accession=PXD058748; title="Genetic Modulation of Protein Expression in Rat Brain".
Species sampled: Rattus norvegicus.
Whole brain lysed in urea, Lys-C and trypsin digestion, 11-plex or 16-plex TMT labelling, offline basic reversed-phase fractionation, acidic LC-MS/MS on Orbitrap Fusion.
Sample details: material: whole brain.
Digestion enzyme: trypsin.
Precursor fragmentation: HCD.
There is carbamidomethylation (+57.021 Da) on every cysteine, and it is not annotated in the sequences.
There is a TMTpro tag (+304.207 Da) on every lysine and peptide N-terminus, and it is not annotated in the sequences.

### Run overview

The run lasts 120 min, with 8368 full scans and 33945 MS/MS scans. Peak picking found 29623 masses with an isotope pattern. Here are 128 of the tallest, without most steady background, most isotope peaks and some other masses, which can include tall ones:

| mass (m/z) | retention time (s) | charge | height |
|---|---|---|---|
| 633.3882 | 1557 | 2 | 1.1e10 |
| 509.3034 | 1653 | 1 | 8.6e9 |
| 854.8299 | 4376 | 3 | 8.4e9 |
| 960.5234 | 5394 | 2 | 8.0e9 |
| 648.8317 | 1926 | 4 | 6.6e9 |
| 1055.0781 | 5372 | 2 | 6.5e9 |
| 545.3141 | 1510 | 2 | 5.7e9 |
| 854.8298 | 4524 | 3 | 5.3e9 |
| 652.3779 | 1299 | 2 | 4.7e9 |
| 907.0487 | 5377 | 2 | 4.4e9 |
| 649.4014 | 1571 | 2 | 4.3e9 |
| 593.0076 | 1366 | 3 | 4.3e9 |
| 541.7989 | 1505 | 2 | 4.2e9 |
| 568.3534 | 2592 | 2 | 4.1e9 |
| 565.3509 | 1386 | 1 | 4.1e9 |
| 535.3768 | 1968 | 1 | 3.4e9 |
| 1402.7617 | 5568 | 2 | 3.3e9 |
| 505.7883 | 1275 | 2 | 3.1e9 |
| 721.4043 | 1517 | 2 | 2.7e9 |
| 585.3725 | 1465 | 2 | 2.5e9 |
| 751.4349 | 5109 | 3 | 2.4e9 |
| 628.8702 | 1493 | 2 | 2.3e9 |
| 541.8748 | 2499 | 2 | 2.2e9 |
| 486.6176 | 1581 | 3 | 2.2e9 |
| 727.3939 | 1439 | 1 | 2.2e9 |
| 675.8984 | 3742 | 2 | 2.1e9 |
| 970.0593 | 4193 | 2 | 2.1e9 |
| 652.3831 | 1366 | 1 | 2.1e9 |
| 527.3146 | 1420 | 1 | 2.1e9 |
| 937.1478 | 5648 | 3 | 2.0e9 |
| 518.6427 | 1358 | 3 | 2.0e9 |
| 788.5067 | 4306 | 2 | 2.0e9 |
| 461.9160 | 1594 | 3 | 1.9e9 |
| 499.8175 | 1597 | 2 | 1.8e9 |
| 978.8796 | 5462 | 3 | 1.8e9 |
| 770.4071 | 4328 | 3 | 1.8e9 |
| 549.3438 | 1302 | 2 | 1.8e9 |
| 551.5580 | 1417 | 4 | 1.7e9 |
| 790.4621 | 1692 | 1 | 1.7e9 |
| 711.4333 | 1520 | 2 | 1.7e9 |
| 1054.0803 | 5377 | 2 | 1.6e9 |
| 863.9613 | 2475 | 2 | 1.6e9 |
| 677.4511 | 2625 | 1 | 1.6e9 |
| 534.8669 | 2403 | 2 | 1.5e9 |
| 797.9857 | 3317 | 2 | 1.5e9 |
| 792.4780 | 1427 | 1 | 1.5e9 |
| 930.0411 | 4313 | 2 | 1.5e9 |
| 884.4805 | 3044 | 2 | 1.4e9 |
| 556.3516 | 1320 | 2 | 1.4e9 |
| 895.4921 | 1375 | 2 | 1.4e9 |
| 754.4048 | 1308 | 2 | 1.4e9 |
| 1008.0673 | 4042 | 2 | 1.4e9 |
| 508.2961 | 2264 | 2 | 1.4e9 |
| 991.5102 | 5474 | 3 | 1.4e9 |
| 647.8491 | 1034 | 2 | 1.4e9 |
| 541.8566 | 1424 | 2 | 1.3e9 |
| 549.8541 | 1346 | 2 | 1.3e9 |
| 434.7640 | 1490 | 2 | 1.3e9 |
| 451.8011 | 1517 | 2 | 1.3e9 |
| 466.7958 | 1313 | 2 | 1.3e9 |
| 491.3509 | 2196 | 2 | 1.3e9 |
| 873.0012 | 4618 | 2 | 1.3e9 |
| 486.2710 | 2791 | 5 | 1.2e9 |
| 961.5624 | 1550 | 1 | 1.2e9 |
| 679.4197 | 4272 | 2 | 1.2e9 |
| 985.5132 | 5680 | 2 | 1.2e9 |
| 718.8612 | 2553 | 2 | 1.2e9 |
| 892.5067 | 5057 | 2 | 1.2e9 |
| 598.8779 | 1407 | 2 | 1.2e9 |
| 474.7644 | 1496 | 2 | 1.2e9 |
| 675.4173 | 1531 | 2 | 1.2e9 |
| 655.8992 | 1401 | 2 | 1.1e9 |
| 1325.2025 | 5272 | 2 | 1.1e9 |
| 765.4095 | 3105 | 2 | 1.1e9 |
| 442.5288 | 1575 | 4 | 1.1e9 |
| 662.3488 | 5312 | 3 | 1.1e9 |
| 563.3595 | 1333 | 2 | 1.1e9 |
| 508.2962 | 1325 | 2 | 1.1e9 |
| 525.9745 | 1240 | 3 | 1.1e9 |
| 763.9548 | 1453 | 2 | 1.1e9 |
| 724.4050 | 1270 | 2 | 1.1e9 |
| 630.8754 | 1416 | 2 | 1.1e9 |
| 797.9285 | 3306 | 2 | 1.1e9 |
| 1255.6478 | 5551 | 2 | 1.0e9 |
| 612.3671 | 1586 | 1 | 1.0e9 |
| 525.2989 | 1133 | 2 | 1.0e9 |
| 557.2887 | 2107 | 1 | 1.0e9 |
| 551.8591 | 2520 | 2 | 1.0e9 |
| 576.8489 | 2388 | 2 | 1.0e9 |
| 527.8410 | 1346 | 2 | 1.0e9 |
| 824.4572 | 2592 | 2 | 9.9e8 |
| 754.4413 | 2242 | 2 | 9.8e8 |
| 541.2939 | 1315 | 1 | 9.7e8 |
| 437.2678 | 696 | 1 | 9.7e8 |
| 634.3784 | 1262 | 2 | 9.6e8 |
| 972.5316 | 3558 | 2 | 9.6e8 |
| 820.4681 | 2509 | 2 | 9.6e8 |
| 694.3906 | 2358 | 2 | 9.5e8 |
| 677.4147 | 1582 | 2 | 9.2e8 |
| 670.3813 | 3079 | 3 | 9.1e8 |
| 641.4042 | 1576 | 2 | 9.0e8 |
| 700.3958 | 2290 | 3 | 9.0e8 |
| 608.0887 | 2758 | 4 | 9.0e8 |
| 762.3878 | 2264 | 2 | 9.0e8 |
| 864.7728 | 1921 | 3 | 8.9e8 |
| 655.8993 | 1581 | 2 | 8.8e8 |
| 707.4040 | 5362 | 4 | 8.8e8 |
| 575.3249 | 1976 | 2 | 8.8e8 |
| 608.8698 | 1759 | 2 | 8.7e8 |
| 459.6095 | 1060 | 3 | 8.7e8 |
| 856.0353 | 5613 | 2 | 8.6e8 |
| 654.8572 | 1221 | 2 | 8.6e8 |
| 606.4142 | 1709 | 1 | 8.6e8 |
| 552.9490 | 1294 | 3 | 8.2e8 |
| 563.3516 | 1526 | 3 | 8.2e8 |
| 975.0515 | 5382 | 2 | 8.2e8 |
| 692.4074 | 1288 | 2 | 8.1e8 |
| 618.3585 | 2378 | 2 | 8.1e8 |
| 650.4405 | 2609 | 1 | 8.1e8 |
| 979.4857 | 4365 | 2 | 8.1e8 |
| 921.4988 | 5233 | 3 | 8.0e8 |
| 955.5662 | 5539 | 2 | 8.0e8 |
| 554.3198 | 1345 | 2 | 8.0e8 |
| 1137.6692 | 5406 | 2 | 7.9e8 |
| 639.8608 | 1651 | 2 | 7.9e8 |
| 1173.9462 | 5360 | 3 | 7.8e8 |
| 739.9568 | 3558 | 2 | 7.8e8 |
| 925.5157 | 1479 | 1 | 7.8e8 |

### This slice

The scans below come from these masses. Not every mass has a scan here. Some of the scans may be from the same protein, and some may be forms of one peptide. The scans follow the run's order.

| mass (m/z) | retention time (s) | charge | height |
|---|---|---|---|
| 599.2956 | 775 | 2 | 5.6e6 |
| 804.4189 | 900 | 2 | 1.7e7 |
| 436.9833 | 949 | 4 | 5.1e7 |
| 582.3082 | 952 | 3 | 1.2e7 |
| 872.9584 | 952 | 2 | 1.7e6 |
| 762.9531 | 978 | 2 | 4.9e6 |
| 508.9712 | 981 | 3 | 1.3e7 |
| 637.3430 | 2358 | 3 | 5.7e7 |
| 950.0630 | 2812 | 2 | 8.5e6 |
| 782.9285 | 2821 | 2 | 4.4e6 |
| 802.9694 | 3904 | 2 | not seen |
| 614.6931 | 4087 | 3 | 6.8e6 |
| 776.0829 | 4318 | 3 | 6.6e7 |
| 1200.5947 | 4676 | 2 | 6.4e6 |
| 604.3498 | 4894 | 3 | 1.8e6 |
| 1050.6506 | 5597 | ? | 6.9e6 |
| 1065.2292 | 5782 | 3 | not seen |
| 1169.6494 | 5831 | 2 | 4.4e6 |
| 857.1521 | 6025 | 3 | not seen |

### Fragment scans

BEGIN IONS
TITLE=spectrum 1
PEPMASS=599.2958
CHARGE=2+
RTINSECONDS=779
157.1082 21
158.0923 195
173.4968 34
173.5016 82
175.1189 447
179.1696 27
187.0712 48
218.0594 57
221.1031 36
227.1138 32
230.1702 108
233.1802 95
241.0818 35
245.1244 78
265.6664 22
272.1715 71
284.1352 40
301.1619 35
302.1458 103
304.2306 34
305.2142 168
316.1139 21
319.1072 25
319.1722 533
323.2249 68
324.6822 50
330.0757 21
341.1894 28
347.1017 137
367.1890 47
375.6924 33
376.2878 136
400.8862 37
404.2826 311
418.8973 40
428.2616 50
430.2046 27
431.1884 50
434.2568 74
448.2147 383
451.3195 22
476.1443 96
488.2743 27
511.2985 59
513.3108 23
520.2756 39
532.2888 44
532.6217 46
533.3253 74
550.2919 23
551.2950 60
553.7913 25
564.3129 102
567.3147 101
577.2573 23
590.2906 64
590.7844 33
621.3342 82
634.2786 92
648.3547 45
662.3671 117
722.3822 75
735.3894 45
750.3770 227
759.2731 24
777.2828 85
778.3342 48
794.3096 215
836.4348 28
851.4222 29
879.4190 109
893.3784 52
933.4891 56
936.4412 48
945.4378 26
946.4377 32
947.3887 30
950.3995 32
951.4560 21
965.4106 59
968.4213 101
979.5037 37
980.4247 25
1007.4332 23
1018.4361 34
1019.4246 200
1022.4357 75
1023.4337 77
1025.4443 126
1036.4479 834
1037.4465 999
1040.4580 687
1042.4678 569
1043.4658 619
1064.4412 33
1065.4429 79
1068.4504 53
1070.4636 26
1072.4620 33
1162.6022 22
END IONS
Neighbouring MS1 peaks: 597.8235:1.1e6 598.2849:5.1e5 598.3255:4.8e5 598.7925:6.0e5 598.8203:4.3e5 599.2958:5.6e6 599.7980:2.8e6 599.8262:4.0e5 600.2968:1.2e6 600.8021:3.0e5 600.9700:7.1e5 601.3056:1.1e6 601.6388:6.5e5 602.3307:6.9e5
Peak labels: 157.1082: y1-H2O+; 158.0923: y1-NH3+; 175.1189: y1+; 245.1244: y2-NH3+; 301.1619: y3-H2O+; 302.1458: y3-NH3+; 305.2142: whole tag; 316.1139: internal-GEE; 319.1722: y3+; 347.1017: internal-CGE; 376.2878: a1+; 404.2826: b1+; 430.2046: y4-H2O+; 431.1884: y4-NH3+; 448.2147: y4+; 476.1443: internal-CGEE; 564.3129: b2+; 577.2573: y5+; 590.2906: precursor-H2O++; 590.7844: precursor-NH3++; 621.3342: b3+; 634.2786: y6+; 722.3822: a4+; 750.3770: b4+; 777.2828: y7-NH3+; 794.3096: y7+; 851.4222: a5+; 879.4190: b5+; 936.4412: b6+
Putative peptide: VCGEEGSR
Probability correct: 99%
Alternatives: nothing close
Protein: Epidermal growth factor receptor kinase substrate 8-like protein 2 (Eps8l2_predicted, A6HXU8)

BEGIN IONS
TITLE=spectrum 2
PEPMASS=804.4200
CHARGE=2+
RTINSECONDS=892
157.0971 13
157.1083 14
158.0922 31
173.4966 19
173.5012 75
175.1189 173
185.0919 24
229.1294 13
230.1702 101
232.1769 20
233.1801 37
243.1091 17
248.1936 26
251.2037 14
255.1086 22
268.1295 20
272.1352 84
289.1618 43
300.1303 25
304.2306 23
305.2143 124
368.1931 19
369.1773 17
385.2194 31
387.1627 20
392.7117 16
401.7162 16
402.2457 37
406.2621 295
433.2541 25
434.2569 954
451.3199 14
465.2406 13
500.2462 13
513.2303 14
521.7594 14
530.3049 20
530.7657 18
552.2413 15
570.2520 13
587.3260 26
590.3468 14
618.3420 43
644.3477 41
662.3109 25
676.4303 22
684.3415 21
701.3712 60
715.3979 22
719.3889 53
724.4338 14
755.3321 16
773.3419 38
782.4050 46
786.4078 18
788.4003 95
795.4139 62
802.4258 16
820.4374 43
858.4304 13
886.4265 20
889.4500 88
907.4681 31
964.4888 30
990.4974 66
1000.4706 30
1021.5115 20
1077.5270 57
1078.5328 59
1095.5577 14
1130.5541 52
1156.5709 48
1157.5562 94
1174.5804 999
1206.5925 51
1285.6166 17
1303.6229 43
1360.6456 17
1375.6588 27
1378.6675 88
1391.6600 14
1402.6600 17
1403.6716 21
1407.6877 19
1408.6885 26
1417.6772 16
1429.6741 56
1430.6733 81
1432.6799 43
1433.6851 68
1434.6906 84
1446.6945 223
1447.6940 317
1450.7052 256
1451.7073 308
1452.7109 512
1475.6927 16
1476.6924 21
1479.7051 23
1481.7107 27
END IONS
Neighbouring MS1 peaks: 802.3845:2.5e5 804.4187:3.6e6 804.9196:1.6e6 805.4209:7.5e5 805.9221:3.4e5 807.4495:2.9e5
Peak labels: 157.0971: internal-PS-CO; 157.1083: y1-H2O+; 158.0922: y1-NH3+; 175.1189: y1+; 185.0919: internal-PS; 243.1091: internal-GGQ; 272.1352: y2-NH3+; 289.1618: y2+; 300.1303: internal-GGGQ; 305.2143: whole tag; 385.2194: y3-NH3+; 402.2457: y3+; 406.2621: a1+; 434.2569: b1+; 530.3049: y4+; 587.3260: y5+; 590.3468: a3+; 618.3420: b3+; 644.3477: y6+; 684.3415: y7-NH3+; 701.3712: y7+; 719.3889: b4+; 788.4003: y8+; 795.4139: precursor-H2O++; 802.4258: b5-H2O+; 820.4374: b5+; 889.4500: y9+; 907.4681: b6+; 964.4888: b7+; 990.4974: y10+; 1021.5115: b8+; 1077.5270: y11+; 1078.5328: b9+; 1156.5709: y12-H2O+; 1157.5562: y12-NH3+; 1174.5804: y12+; 1206.5925: b10+
Putative peptide: EPSTTSGGGQLNR
Probability correct: 99%
Alternatives: nothing close
Protein: RAB11 binding and LisH domain, coiled-coil and HEAT repeat containing (Relch, A0A8I6GIS7)

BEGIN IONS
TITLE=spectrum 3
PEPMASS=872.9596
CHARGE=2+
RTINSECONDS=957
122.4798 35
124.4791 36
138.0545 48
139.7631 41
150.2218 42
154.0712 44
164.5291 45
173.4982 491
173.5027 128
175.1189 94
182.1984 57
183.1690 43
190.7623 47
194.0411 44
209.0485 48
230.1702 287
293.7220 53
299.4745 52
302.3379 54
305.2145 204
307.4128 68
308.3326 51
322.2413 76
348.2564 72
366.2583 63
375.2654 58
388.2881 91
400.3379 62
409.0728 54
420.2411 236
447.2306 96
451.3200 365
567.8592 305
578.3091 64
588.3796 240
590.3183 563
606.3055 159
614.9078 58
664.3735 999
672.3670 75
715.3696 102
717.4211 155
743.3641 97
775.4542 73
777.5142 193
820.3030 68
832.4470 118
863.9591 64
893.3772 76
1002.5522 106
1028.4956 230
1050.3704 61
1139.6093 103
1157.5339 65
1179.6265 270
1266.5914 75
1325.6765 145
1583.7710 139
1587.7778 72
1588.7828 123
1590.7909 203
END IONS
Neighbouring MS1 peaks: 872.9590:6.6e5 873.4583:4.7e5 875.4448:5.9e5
Peak labels: 305.2145: whole tag; 420.2411: b1+; 451.3200: y1+; 578.3091: a3+; 588.3796: y2+; 606.3055: b3+; 715.3696: a4+; 717.4211: y3+; 743.3641: b4+; 832.4470: y4+; 863.9591: precursor-H2O++; 1002.5522: y6+; 1028.4956: b7+; 1139.6093: y7+; 1157.5339: b8+; 1325.6765: y9+
Putative peptide: DGEHGLDEHK
Probability correct: 99%
Alternatives: nothing close
Protein: RAB11 binding and LisH domain, coiled-coil and HEAT repeat containing (Relch, A0A8I6GIS7)

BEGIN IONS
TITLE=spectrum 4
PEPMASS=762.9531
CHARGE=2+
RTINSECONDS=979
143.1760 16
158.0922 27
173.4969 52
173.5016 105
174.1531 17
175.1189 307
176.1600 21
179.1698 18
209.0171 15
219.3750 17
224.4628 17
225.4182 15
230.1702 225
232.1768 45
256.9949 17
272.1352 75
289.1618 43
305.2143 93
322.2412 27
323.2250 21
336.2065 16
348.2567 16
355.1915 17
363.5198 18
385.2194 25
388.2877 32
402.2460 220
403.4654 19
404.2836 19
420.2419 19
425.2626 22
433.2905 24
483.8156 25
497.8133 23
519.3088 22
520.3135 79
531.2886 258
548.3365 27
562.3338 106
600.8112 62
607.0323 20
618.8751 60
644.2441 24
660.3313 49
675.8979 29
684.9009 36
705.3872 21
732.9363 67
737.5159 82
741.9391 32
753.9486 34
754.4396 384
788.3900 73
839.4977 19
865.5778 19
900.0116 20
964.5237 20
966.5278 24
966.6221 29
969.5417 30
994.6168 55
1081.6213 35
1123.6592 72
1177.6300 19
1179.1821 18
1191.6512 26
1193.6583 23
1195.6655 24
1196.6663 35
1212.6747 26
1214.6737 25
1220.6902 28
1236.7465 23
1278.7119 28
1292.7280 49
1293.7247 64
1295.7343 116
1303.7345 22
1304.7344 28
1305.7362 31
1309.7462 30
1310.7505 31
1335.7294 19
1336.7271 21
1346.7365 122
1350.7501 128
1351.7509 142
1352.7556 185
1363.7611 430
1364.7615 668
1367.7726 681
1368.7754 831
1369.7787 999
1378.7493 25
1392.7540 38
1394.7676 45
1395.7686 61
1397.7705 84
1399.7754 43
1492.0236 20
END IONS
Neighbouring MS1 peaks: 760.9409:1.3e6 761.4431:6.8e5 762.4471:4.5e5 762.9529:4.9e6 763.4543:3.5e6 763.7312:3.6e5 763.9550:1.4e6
Peak labels: 158.0922: y1-NH3+; 175.1189: y1+; 272.1352: y2-NH3+; 289.1618: y2+; 305.2143: whole tag; 385.2194: y3-NH3+; 402.2460: y3+; 531.2886: y4+; 562.3338: b4++; 618.8751: b5++; 660.3313: y5+; 675.8979: b6++; 737.5159: b1+; 753.9486: precursor-H2O++; 754.4396: precursor-NH3++; 788.3900: y6+; 865.5778: b2+; 966.6221: a3+; 994.6168: b3+; 1123.6592: b4+; 1236.7465: b5+
Putative peptide: KQEELNR
Probability correct: 99%
Alternatives: nothing close
Protein: Secretory carrier-associated membrane protein (Scamp3, E9PTW1)

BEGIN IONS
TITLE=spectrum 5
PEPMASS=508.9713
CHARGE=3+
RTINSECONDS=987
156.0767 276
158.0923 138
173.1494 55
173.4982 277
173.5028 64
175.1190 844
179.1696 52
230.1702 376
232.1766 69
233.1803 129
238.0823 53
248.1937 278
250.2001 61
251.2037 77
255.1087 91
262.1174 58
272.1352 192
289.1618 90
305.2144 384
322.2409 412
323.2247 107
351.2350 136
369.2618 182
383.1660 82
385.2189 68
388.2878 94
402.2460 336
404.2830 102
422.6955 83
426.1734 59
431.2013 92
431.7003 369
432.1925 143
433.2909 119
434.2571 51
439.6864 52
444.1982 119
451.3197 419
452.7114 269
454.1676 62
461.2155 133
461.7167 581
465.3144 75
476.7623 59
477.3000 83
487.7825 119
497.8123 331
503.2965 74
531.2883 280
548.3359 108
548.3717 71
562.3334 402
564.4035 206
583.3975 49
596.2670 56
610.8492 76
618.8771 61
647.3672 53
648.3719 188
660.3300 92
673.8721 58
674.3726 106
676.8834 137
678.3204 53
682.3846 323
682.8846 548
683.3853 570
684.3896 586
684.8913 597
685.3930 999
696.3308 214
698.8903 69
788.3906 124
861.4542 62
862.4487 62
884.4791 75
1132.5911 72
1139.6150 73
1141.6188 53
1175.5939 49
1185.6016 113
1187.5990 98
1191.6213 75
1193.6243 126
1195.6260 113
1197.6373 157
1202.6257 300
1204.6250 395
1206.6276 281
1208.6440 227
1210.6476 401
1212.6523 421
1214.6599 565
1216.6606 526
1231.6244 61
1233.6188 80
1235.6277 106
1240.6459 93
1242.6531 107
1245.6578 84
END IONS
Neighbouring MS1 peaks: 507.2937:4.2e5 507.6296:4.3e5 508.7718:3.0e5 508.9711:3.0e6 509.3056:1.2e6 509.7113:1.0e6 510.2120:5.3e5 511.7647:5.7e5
The same neutral mass as scan 4, at another charge and at about the same time. The peaks in common include scan 4's b4++, b5++, y1+, y2+, y3+, y4+, y5+ and y6+.
Peak labels: 158.0923: y1-NH3+; 175.1190: y1+; 272.1352: y2-NH3+; 289.1618: y2+; 305.2144: whole tag; 369.2618: b1++; 385.2189: y3-NH3+; 402.2460: y3+; 433.2909: b2++; 497.8123: b3++; 503.2965: precursor-NH3+++; 531.2883: y4+; 562.3334: b4++; 618.8771: b5++; 660.3300: y5+; 788.3906: y6+
Putative peptide: KQEELNR
Probability correct: 99%
Alternatives: nothing close
Protein: Secretory carrier-associated membrane protein (Scamp3, E9PTW1)

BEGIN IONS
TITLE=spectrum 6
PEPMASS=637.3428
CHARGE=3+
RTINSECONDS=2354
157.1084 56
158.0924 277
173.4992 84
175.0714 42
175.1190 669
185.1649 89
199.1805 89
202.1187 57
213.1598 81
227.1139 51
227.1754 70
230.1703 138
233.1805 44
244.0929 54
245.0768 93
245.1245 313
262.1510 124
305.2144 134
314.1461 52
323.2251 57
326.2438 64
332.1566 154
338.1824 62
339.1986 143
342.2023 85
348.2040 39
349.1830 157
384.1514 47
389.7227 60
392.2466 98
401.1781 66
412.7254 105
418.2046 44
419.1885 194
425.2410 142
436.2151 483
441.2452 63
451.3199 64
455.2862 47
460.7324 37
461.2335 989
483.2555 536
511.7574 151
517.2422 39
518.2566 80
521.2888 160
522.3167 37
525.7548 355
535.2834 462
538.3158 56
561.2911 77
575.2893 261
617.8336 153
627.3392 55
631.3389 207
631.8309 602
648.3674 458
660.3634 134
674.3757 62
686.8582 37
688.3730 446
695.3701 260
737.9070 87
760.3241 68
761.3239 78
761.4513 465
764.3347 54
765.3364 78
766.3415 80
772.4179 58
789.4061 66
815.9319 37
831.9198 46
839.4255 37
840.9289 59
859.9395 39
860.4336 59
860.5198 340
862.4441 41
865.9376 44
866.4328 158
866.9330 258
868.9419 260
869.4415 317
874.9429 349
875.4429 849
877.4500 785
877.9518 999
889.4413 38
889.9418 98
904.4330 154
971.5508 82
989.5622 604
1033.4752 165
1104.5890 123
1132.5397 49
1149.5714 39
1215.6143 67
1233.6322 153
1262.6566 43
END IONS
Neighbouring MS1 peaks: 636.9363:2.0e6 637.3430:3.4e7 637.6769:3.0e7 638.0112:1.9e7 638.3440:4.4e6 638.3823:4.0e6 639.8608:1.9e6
Peak labels: 157.1084: y1-H2O+; 158.0924: y1-NH3+; 175.0714: internal-SS; 175.1190: y1+; 185.1649: internal-VL-CO; 199.1805: internal-LL-CO; 213.1598: internal-VL; 227.1754: internal-LL; 245.0768: internal-ED; 245.1245: y2-NH3+; 262.1510: y2+; 305.2144: whole tag; 326.2438: internal-VLL; 332.1566: y3-NH3+; 339.1986: b3++; 342.2023: internal-EVL; 349.1830: y3+; 392.2466: b1+; 401.1781: internal-RED; 418.2046: y4-H2O+; 419.1885: y4-NH3+; 436.2151: y4+; 455.2862: internal-EVLL; 461.2335: b5++; 517.2422: b6-NH3++; 518.2566: y5-NH3+; 521.2888: b2+; 525.7548: b6++; 535.2834: y5+; 575.2893: b7++; 631.3389: precursor-H2O+++; 631.8309: b8++; 648.3674: y6+; 660.3634: b3-NH3+; 686.8582: y12-NH3++; 688.3730: b9++; 695.3701: y12++; 737.9070: b10++; 761.4513: y7+; 772.4179: b11-H2O++; 789.4061: b4-NH3+; 815.9319: b12-H2O++; 859.9395: b13-NH3++; 860.4336: b13-NH3++ 13C; 860.5198: y8+; 904.4330: b5-NH3+; 971.5508: y9-H2O+; 989.5622: y9+; 1033.4752: b6-NH3+; 1104.5890: y10+; 1132.5397: b7-NH3+; 1149.5714: b7+; 1215.6143: y11-H2O+; 1233.6322: y11+; 1262.6566: b8+
Putative peptide: SEREDEVLLVSSSR
Probability correct: 99%
Alternatives: nothing close
Protein: Diphosphoinositol polyphosphate phosphohydrolase 3-alpha (Nudt11, D3ZYH3)

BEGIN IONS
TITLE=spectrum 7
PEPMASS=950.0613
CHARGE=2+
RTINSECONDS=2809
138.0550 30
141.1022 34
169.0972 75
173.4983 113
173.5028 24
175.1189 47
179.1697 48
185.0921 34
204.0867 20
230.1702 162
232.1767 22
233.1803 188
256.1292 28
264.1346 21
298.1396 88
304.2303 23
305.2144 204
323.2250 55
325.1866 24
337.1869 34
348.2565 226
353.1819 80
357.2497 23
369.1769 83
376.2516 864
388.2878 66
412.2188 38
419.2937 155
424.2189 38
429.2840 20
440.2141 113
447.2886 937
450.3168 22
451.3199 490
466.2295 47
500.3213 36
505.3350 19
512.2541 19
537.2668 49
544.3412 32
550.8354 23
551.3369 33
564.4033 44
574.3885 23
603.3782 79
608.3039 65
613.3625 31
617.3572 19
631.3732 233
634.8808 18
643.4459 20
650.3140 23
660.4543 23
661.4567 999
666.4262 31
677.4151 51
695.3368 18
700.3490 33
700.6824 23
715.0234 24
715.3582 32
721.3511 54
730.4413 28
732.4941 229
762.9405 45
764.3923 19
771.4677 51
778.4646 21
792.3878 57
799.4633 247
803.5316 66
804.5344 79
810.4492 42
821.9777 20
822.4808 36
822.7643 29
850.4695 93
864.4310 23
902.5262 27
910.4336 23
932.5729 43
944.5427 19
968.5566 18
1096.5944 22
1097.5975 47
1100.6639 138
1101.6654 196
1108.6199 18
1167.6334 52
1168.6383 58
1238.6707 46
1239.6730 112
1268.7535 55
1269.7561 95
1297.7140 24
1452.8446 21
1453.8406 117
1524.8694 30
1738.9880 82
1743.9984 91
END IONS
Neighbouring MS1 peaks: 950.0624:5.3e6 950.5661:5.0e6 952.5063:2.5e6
Peak labels: 141.1022: internal-AP-CO; 169.0972: internal-AP; 185.0921: internal-PS; 256.1292: internal-APS; 298.1396: internal-PAE; 305.2144: whole tag; 337.1869: internal-PAPA; 348.2565: a1+; 353.1819: internal-APSP; 369.1769: internal-APAE; 376.2516: b1+; 419.2937: a2+; 440.2141: internal-PAEAA; 447.2886: b2+; 451.3199: y1+; 466.2295: internal-PAPAE; 537.2668: internal-PAPAEA; 544.3412: b3+; 550.8354: y8++; 564.4033: y2+; 603.3782: a4+; 613.3625: b4-H2O+; 631.3732: b4+; 634.8808: y10++; 643.4459: y3-H2O+; 661.4567: y3+; 732.4941: y4+; 771.4677: a6+; 799.4633: b6+; 803.5316: y5+; 932.5729: y6+; 1096.5944: b9+; 1100.6639: y8+; 1167.6334: b10+; 1168.6383: b10+ 13C; 1238.6707: b11+; 1268.7535: y10+; 1452.8446: y12+
Putative peptide: AAPSPAPAEAAPLK
Probability correct: 99%
Alternatives: nothing close
Protein: a variant or close relative of BAG family molecular chaperone regulator 3 (Bag3, A6IA08)

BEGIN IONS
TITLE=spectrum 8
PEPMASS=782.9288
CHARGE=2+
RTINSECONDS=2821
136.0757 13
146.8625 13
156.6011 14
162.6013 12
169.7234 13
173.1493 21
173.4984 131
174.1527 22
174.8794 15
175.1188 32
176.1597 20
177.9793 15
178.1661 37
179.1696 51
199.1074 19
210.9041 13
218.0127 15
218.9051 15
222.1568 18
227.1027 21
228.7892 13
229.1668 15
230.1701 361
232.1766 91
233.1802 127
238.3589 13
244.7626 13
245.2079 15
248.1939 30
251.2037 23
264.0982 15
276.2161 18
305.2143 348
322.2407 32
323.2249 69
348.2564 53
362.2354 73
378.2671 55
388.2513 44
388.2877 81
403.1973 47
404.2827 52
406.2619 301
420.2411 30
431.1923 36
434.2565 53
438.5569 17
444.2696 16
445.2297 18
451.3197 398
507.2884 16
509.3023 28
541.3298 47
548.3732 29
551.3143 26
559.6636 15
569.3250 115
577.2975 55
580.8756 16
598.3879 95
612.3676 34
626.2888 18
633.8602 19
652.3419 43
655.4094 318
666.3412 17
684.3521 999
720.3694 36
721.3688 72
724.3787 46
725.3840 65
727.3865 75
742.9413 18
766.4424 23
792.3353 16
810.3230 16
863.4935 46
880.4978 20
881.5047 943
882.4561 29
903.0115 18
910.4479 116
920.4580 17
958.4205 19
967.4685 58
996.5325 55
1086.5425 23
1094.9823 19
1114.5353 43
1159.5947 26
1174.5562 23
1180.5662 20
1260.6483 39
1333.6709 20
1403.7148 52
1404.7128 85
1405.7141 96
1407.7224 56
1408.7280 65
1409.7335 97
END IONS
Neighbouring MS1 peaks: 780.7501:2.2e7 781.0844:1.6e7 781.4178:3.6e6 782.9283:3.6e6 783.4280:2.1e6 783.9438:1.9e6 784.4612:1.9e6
Peak labels: 136.0757: Y immonium; 199.1074: internal-PE-CO; 227.1027: internal-PE; 305.2143: whole tag; 378.2671: a1+; 406.2619: b1+; 431.1923: internal-PEGF; 451.3197: y1+; 541.3298: a2+; 551.3143: b2-H2O+; 569.3250: b2+; 598.3879: y2+; 655.4094: y3+; 666.3412: b3-H2O+; 684.3521: b3+; 766.4424: y4-H2O+; 863.4935: y5-H2O+; 881.5047: y5+; 882.4561: a5+; 910.4479: b5+; 967.4685: b6+; 996.5325: y6+; 1086.5425: a7+; 1114.5353: b7+; 1159.5947: y7+
Putative peptide: TYDPEGFK
Probability correct: 99%
Alternatives: nothing close
Protein: Diphosphoinositol polyphosphate phosphohydrolase 3-alpha (Nudt11, D3ZYH3)

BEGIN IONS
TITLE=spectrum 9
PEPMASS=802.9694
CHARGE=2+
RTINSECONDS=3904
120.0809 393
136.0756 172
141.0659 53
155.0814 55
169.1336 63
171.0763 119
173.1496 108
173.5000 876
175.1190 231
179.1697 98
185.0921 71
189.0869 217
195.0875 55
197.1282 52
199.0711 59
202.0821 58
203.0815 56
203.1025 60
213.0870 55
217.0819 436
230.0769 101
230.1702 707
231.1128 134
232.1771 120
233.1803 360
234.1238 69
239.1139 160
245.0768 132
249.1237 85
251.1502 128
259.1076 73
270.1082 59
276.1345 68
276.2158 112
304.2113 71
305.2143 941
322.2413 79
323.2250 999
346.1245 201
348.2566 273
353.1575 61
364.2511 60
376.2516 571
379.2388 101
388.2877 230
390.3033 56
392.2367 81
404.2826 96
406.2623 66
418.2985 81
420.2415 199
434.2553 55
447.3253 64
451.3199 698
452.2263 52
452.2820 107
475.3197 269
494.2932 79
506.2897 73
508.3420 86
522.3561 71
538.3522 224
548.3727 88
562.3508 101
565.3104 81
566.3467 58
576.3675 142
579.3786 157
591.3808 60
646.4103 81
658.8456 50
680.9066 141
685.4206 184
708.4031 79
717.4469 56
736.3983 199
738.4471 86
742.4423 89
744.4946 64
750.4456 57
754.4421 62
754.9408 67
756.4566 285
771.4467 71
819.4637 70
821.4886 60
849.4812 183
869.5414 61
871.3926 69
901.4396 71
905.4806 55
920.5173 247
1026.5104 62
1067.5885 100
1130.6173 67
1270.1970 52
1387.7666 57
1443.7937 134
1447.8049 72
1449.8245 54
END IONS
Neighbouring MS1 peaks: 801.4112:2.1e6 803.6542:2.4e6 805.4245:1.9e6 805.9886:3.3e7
Peak labels: 120.0809: F immonium; 305.2143: whole tag; 348.2566: a1+; 376.2516: b1+; 447.3253: a2+; 451.3199: y1+; 475.3197: b2+; 506.2897: y6-H2O++; 538.3522: y2+; 548.3727: a3+; 576.3675: b3+; 685.4206: y3+; 708.4031: a4+; 736.3983: b4+; 738.4471: y4-H2O+; 756.4566: y4+; 821.4886: a5+; 849.4812: b5+; 869.5414: y5+; 920.5173: b6+; 1067.5885: b7+; 1130.6173: y7+
Putative peptide: AVTCIAFSK
Probability correct: 99%
Alternatives: nothing close
Protein: Echinoderm microtubule-associated protein-like 1 (Eml1, Q4V8C3)

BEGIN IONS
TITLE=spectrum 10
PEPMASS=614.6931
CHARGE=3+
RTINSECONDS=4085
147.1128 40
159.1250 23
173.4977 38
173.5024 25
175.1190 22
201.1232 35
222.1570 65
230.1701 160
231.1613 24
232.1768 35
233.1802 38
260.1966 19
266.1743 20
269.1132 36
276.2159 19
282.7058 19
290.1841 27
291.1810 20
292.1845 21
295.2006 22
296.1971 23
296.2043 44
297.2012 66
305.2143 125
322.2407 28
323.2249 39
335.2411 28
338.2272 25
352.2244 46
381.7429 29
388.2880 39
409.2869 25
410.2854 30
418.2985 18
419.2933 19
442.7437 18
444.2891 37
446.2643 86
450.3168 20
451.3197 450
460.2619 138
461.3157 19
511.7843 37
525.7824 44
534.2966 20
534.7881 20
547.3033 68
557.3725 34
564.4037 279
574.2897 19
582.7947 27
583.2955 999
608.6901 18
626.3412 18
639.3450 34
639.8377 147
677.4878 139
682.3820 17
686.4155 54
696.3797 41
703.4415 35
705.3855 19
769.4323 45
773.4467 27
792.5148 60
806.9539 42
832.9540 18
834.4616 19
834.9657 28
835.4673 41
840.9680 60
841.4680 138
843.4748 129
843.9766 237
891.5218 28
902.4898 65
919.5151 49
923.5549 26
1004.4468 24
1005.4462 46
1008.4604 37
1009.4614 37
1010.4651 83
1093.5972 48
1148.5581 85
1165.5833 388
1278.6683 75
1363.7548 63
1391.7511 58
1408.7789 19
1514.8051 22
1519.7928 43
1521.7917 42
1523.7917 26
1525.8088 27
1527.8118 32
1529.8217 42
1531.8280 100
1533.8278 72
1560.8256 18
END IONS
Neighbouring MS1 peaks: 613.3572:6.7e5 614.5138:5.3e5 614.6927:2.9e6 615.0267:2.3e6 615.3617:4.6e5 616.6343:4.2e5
Peak labels: 231.1613: b1++; 282.7058: y2++; 305.2143: whole tag; 352.2244: b3++; 451.3197: y1+; 460.2619: b5++; 461.3157: b1+; 525.7824: b6++; 557.3725: b2-NH3+; 564.4037: y2+; 574.2897: b7-H2O++; 583.2955: b7++; 608.6901: precursor-H2O+++; 639.8377: b8++; 677.4878: y3+; 682.3820: y9-H2O++; 686.4155: b3-NH3+; 696.3797: b9++; 703.4415: b3+; 773.4467: b4-NH3+; 792.5148: y4+; 891.5218: a5+; 902.4898: b5-NH3+; 919.5151: b5+; 923.5549: y5+; 1148.5581: b7-NH3+; 1165.5833: b7+; 1278.6683: b8+; 1363.7548: y9-H2O+; 1391.7511: b9+
Putative peptide: RLESEMDILK
Probability correct: 99%
Alternatives: nothing close
Protein: RAB11 binding and LisH domain, coiled-coil and HEAT repeat containing (Relch, A0A8I6GIS7)

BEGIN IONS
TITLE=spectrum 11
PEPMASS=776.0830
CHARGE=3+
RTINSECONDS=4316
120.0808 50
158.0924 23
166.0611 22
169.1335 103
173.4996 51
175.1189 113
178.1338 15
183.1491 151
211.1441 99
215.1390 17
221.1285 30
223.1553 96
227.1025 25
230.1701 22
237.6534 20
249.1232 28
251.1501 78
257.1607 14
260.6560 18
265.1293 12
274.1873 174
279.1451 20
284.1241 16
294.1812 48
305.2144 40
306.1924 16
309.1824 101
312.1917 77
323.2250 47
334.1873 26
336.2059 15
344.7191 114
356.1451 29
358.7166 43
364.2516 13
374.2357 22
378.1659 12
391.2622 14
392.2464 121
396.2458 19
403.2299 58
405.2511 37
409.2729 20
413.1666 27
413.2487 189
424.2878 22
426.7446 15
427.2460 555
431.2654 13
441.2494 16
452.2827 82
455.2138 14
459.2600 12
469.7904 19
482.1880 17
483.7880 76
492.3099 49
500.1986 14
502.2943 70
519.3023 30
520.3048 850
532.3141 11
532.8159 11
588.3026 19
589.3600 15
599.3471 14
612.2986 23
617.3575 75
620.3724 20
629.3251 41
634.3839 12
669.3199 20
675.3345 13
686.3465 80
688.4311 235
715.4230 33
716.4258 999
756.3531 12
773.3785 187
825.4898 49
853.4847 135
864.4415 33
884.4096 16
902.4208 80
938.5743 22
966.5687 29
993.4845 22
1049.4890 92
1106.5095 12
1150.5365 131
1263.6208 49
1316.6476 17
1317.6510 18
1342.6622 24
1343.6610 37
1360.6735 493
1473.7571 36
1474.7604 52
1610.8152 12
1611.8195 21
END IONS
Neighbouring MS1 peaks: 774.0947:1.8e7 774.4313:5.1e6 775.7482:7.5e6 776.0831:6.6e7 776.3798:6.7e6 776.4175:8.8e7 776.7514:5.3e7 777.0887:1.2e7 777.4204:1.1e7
Peak labels: 120.0808: F immonium; 158.0924: y1-NH3+; 175.1189: y1+; 183.1491: internal-LP-CO; 211.1441: internal-LP; 215.1390: internal-LT; 221.1285: internal-TF-CO; 223.1553: internal-HL-CO; 227.1025: internal-PE; 249.1232: internal-TF; 251.1501: internal-HL; 257.1607: y2-NH3+; 274.1873: y2+; 284.1241: internal-GPE; 294.1812: internal-PLT-H2O; 305.2144: whole tag; 312.1917: internal-PLT; 334.1873: internal-PVH; 356.1451: internal-PEE; 364.2516: a1+; 378.1659: internal-TFE; 392.2464: b1+; 403.2299: y3+; 413.1666: internal-GPEE; 427.2460: b5++; 455.2138: internal-PEEV; 459.2600: internal-PLTF; 483.7880: b6++; 492.3099: a2+; 502.2943: b2-H2O+; 520.3048: b2+; 532.3141: b7++; 532.8159: b7++ 13C; 588.3026: internal-PLTFE; 589.3600: a3+; 599.3471: b3-H2O+; 612.2986: y5-NH3+; 617.3575: b3+; 629.3251: y5+; 669.3199: y6-NH3+; 675.3345: internal-PLTFES; 686.3465: y6+; 688.4311: a4+; 716.4258: b4+; 756.3531: y7-NH3+; 773.3785: y7+; 825.4898: a5+; 853.4847: b5+; 884.4096: y8-H2O+; 902.4208: y8+; 938.5743: a6+; 966.5687: b6+; 1049.4890: y9+; 1150.5365: y10+; 1263.6208: y11+; 1342.6622: y12-H2O+; 1343.6610: y12-H2O+ 13C; 1360.6735: y12+; 1473.7571: y13+; 1474.7604: y13+ 13C; 1610.8152: y14+; 1611.8195: y14+ 13C
Putative peptide: SQPVHLPLTFESGPEEVR
Probability correct: 99%
Alternatives: nothing close
Protein: Epidermal growth factor receptor kinase substrate 8-like protein 2 (Eps8l2_predicted, A6HXU8)

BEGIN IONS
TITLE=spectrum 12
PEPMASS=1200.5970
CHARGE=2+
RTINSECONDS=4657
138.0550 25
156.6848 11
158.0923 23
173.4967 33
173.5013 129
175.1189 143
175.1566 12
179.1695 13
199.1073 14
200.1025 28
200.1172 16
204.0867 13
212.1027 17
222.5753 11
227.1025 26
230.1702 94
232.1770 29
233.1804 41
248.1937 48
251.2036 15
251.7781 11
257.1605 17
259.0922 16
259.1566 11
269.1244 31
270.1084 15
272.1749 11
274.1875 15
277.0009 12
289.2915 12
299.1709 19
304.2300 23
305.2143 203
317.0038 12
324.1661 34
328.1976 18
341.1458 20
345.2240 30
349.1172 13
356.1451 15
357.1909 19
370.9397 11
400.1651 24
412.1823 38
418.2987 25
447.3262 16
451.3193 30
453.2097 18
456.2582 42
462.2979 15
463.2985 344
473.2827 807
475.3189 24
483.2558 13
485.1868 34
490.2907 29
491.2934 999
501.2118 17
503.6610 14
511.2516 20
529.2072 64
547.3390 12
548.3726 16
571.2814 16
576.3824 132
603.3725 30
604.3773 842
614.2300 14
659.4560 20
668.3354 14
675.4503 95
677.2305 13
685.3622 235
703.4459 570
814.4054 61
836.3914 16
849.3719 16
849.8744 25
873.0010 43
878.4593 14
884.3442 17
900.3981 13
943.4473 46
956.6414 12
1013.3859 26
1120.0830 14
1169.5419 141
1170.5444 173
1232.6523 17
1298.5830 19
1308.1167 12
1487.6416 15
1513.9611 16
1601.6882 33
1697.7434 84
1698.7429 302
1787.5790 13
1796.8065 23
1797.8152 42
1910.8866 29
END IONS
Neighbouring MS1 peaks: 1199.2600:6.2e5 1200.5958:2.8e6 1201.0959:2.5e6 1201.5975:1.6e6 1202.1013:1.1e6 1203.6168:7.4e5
Peak labels: 158.0923: y1-NH3+; 175.1189: y1+; 199.1073: internal-EP-CO; 200.1025: internal-GAA; 212.1027: internal-PGG; 227.1025: internal-EP; 257.1605: y2-NH3+; 259.0922: internal-EE; 269.1244: internal-PGGG; 270.1084: internal-PDG; 274.1875: y2+; 299.1709: internal-GAAV; 305.2143: whole tag; 328.1976: y3-NH3+; 341.1458: internal-PDGA; 345.2240: y3+; 356.1451: internal-EPE; 400.1651: internal-PGGGM; 412.1823: internal-PDGAA; 456.2582: y5-NH3+; 463.2985: a1+; 473.2827: y5+; 485.1868: internal-EPEE; 491.2934: b1+; 511.2516: internal-PDGAAV; 529.2072: internal-PGGGME; 571.2814: y6-NH3+; 576.3824: a2+; 604.3773: b2+; 668.3354: y7-NH3+; 675.4503: a3+; 685.3622: y7+; 703.4459: b3+; 814.4054: y8+; 849.3719: y17++; 849.8744: y17++ 13C; 943.4473: y9+; 1169.5419: y11+; 1170.5444: y11+ 13C; 1298.5830: y12+; 1697.7434: y17+; 1796.8065: y18+; 1797.8152: y18+ 13C
Putative peptide: WIVPGGGMEPEEEPDGAAVR
Probability correct: 99%
Alternatives: nothing close
Protein: Diphosphoinositol polyphosphate phosphohydrolase 3-alpha (Nudt11, D3ZYH3)

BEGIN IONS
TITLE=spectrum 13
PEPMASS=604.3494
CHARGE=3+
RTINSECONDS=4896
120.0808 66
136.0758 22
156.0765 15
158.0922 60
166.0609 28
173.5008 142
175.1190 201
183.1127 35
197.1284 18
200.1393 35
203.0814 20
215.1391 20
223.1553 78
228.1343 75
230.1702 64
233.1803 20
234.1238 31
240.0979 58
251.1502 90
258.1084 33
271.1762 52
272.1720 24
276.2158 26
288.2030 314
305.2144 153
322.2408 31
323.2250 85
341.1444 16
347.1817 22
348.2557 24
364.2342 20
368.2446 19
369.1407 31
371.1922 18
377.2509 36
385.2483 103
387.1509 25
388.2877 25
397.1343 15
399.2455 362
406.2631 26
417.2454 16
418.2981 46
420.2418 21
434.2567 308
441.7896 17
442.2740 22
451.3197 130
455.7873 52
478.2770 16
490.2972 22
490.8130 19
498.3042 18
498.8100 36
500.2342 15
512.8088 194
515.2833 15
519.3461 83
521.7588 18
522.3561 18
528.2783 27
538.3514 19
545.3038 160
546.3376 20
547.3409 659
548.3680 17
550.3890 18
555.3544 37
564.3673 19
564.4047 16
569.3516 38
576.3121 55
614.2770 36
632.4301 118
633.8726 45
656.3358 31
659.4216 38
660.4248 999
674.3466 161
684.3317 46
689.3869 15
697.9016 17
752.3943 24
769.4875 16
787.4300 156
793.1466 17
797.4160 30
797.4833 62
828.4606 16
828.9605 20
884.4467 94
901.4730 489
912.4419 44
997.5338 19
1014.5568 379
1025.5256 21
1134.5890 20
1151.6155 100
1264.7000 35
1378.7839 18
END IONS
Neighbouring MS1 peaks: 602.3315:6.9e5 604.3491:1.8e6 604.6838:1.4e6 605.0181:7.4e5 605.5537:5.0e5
Peak labels: 158.0922: y1-NH3+; 175.1190: y1+; 200.1393: internal-LN-CO; 223.1553: internal-LH-CO; 228.1343: internal-LN; 240.0979: internal-EQ-H2O; 251.1502: internal-LH; 258.1084: internal-EQ; 271.1762: y2-NH3+; 288.2030: y2+; 305.2144: whole tag; 364.2342: internal-LLH; 369.1407: internal-EQE-H2O; 371.1922: internal-IEQ; 387.1509: internal-EQE; 399.2455: b4++; 406.2631: a1+; 417.2454: y3+; 434.2567: b1+; 455.7873: b5++; 478.2770: internal-LHLN; 500.2342: internal-IEQE; 512.8088: b6++; 519.3461: a2+; 528.2783: y4-NH3+; 545.3038: y4+; 547.3409: b2+; 569.3516: b7++; 576.3121: y9++; 632.4301: a3+; 633.8726: b8++; 656.3358: y5-H2O+; 660.4248: b3+; 674.3466: y5+; 697.9016: b9++; 769.4875: a4+; 787.4300: y6+; 797.4833: b4+; 884.4467: y7-NH3+; 901.4730: y7+; 997.5338: y8-NH3+; 1014.5568: y8+; 1134.5890: y9-NH3+; 1151.6155: y9+; 1264.7000: y10+
Putative peptide: ELLHLNIEQEIR
Probability correct: 99%
Alternatives: nothing close
Protein: Uveal autoantigen with coiled-coil domains and ankyrin repeats (Uaca, A6J551)

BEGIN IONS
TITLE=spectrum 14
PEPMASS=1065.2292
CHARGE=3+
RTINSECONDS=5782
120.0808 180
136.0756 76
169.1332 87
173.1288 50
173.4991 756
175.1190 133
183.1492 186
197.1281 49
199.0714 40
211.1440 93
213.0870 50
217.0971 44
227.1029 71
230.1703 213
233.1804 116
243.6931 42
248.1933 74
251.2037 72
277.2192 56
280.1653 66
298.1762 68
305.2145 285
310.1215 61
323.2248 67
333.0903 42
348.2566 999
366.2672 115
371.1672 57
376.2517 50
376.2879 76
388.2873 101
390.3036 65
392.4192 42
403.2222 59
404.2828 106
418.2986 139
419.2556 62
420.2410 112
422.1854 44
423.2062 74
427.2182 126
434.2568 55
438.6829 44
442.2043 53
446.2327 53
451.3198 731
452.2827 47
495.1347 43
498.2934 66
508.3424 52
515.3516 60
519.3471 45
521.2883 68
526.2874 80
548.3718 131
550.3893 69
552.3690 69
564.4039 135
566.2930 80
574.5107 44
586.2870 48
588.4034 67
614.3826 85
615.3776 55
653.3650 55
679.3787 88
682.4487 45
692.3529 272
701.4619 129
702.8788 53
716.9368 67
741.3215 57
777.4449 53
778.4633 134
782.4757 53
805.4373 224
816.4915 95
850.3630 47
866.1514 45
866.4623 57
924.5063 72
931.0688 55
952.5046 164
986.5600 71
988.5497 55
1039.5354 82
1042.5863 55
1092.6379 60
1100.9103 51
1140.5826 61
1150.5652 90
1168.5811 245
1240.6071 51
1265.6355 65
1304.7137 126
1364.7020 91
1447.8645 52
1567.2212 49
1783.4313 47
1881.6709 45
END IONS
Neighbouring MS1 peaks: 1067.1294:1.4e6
Peak labels: 120.0808: F immonium; 136.0756: Y immonium; 280.1653: internal-PLS-H2O; 298.1762: internal-PLS; 305.2145: whole tag; 420.2410: b1+; 427.2182: internal-PLSE; 451.3198: y1+; 521.2883: b2+; 526.2874: internal-PLSEV; 564.4039: y2+; 692.3529: b4+; 701.4619: y3+; 741.3215: internal-PDYLDH; 777.4449: a5+; 805.4373: b5+; 816.4915: y4+; 924.5063: a6+; 952.5046: b6+; 1039.5354: b7+; 1092.6379: y6+; 1140.5826: a8+; 1150.5652: b8-H2O+; 1168.5811: b8+; 1265.6355: b9+; 1304.7137: y8+; 1364.7020: b10+
Putative peptide: DTGNIFSEPVPLSEVPDYLDHIK
Probability correct: 99%
Alternatives: nothing close
Protein: RCG56048 (Brpf1, A6IBQ0)

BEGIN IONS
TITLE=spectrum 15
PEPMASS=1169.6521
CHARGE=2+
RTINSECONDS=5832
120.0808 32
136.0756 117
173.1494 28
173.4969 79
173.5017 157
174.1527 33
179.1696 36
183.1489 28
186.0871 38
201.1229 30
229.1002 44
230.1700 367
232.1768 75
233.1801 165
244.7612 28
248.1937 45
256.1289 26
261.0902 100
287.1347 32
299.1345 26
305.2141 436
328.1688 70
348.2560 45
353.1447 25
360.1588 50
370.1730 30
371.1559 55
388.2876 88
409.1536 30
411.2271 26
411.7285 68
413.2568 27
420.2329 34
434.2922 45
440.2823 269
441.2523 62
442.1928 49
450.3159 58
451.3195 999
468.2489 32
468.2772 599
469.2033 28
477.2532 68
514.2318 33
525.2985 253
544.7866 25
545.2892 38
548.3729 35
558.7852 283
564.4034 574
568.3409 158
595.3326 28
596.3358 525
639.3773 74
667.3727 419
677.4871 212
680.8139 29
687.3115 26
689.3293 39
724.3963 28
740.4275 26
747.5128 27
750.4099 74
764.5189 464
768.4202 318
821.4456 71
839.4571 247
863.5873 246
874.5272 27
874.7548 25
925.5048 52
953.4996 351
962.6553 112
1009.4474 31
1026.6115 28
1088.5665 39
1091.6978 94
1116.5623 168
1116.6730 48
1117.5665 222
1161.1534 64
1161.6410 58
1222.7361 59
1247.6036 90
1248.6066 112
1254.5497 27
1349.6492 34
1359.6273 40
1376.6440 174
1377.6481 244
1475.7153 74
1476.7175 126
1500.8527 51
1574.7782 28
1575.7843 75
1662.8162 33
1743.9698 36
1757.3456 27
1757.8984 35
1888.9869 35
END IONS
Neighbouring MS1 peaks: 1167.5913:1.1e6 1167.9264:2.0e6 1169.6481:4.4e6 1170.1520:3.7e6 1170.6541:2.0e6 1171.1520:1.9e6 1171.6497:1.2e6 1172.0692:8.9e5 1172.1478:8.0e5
Peak labels: 136.0756: Y immonium; 186.0871: internal-AN; 201.1229: internal-SL; 261.0902: internal-ME; 287.1347: internal-TAN; 305.2141: whole tag; 360.1588: internal-MEV; 409.1536: internal-NYM; 434.2922: y1-NH3+; 440.2823: a1+; 451.3195: y1+; 468.2772: b1+; 525.2985: b2+; 564.4034: y2+; 568.3409: a3+; 596.3358: b3+; 639.3773: a4+; 667.3727: b4+; 677.4871: y3+; 740.4275: a5+; 750.4099: b5-H2O+; 764.5189: y4+; 768.4202: b5+; 821.4456: b6-H2O+; 839.4571: b6+; 863.5873: y5+; 925.5048: a7+; 953.4996: b7+; 962.6553: y6+; 1088.5665: a8+; 1091.6978: y7+; 1116.5623: b8+; 1117.5665: b8+ 13C; 1222.7361: y8+; 1247.6036: b9+; 1248.6066: b9+ 13C; 1359.6273: b10-NH3+; 1376.6440: b10+; 1377.6481: b10+ 13C; 1475.7153: b11+; 1476.7175: b11+ 13C; 1574.7782: b12+
Putative peptide: YGAATANYMEVVSLLK
Probability correct: 99%
Alternatives: nothing close
Protein: Glycerol-3-phosphate dehydrogenase, mitochondrial (Gpd2, P35571)

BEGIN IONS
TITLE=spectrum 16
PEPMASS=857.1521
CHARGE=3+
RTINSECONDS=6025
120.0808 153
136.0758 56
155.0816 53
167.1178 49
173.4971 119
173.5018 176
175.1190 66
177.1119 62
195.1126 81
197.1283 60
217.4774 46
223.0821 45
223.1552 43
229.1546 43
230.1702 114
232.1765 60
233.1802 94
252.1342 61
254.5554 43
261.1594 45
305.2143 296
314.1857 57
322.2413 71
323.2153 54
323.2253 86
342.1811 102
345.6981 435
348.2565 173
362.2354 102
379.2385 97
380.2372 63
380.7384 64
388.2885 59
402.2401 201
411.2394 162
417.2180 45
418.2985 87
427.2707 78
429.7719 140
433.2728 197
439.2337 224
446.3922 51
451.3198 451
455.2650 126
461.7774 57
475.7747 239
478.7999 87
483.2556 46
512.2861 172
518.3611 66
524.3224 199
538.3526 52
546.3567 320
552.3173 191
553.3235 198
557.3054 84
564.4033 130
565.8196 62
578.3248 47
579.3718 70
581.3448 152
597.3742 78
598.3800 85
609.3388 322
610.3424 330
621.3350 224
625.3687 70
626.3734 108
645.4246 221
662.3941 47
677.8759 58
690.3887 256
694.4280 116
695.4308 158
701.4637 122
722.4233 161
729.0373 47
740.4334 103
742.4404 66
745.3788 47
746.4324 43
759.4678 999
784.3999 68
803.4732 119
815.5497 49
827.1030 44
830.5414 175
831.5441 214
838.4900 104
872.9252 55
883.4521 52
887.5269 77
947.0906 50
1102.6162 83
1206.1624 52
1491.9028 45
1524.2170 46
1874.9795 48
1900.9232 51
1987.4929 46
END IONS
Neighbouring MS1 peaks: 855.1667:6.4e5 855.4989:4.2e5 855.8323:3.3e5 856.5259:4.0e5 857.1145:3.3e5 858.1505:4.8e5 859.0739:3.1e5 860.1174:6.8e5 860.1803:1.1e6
Peak labels: 120.0808: F immonium; 136.0758: Y immonium; 305.2143: whole tag; 345.6981: b3++; 402.2401: b4++; 451.3198: y1+; 475.7747: b5++; 557.3054: b6++; 564.4033: y2+; 621.3350: b7++; 662.3941: a3+; 677.8759: b8++; 690.3887: b3+; 701.4637: y3+; 803.4732: b4+; 887.5269: y5+; 1102.6162: y8+
Putative peptide: TFHIFYQLLSGAGEHLK
Probability correct: 99%
Alternatives: nothing close
Protein: Myosin-10 (Myh10, Q9JLT0)

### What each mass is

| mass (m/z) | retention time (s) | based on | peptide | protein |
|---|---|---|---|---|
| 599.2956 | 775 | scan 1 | VCGEEGSR | Epidermal growth factor receptor kinase substrate 8-like protein 2 (A6HXU8) |
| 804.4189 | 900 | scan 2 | EPSTTSGGGQLNR | Relch |
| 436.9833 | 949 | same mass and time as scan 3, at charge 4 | DGEHGLDEHK | Relch |
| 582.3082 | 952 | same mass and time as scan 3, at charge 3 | DGEHGLDEHK | Relch |
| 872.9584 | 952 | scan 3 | DGEHGLDEHK | Relch |
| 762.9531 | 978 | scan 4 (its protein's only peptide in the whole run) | KQEELNR | Scamp3 (rests on one peptide) |
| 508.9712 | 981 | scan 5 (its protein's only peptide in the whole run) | KQEELNR | Scamp3 (rests on one peptide) |
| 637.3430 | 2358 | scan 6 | SEREDEVLLVSSSR | Nudt11 |
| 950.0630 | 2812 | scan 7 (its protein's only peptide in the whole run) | AAPSPAPAEAAPLK | a variant or close relative of Bag3 (rests on one peptide) |
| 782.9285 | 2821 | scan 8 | TYDPEGFK | Nudt11 |
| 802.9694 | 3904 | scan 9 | AVTCIAFSK | Eml1 |
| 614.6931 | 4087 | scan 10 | RLESEMDILK | Relch |
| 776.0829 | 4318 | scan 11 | SQPVHLPLTFESGPEEVR | Epidermal growth factor receptor kinase substrate 8-like protein 2 (A6HXU8) |
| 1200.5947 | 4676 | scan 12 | WIVPGGGMEPEEEPDGAAVR | Nudt11 |
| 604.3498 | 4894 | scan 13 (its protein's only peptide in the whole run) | ELLHLNIEQEIR | Uaca (rests on one peptide) |
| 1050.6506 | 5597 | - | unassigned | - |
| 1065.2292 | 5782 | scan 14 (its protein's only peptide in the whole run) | DTGNIFSEPVPLSEVPDYLDHIK | Brpf1 (rests on one peptide) |
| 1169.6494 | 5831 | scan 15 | YGAATANYMEVVSLLK | Gpd2 |
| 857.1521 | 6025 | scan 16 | TFHIFYQLLSGAGEHLK | Myh10 |

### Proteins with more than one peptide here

- Scans 1 and 11: 2 peptides of Epidermal growth factor receptor kinase substrate 8-like protein 2 (Eps8l2_predicted, A6HXU8). These scans cover residues 634-651 and 686-693 of its 743 residues.
- Scans 2, 3 and 10: 3 peptides of RAB11 binding and LisH domain, coiled-coil and HEAT repeat containing (Relch, A0A8I6GIS7). These scans cover residues 165-177, 358-367 and 721-730 of its 1202 residues.
- Scans 6, 8 and 12: 3 peptides of Diphosphoinositol polyphosphate phosphohydrolase 3-alpha (Nudt11, D3ZYH3). These scans cover residues 10-17, 27-40 and 45-64 of its 164 residues.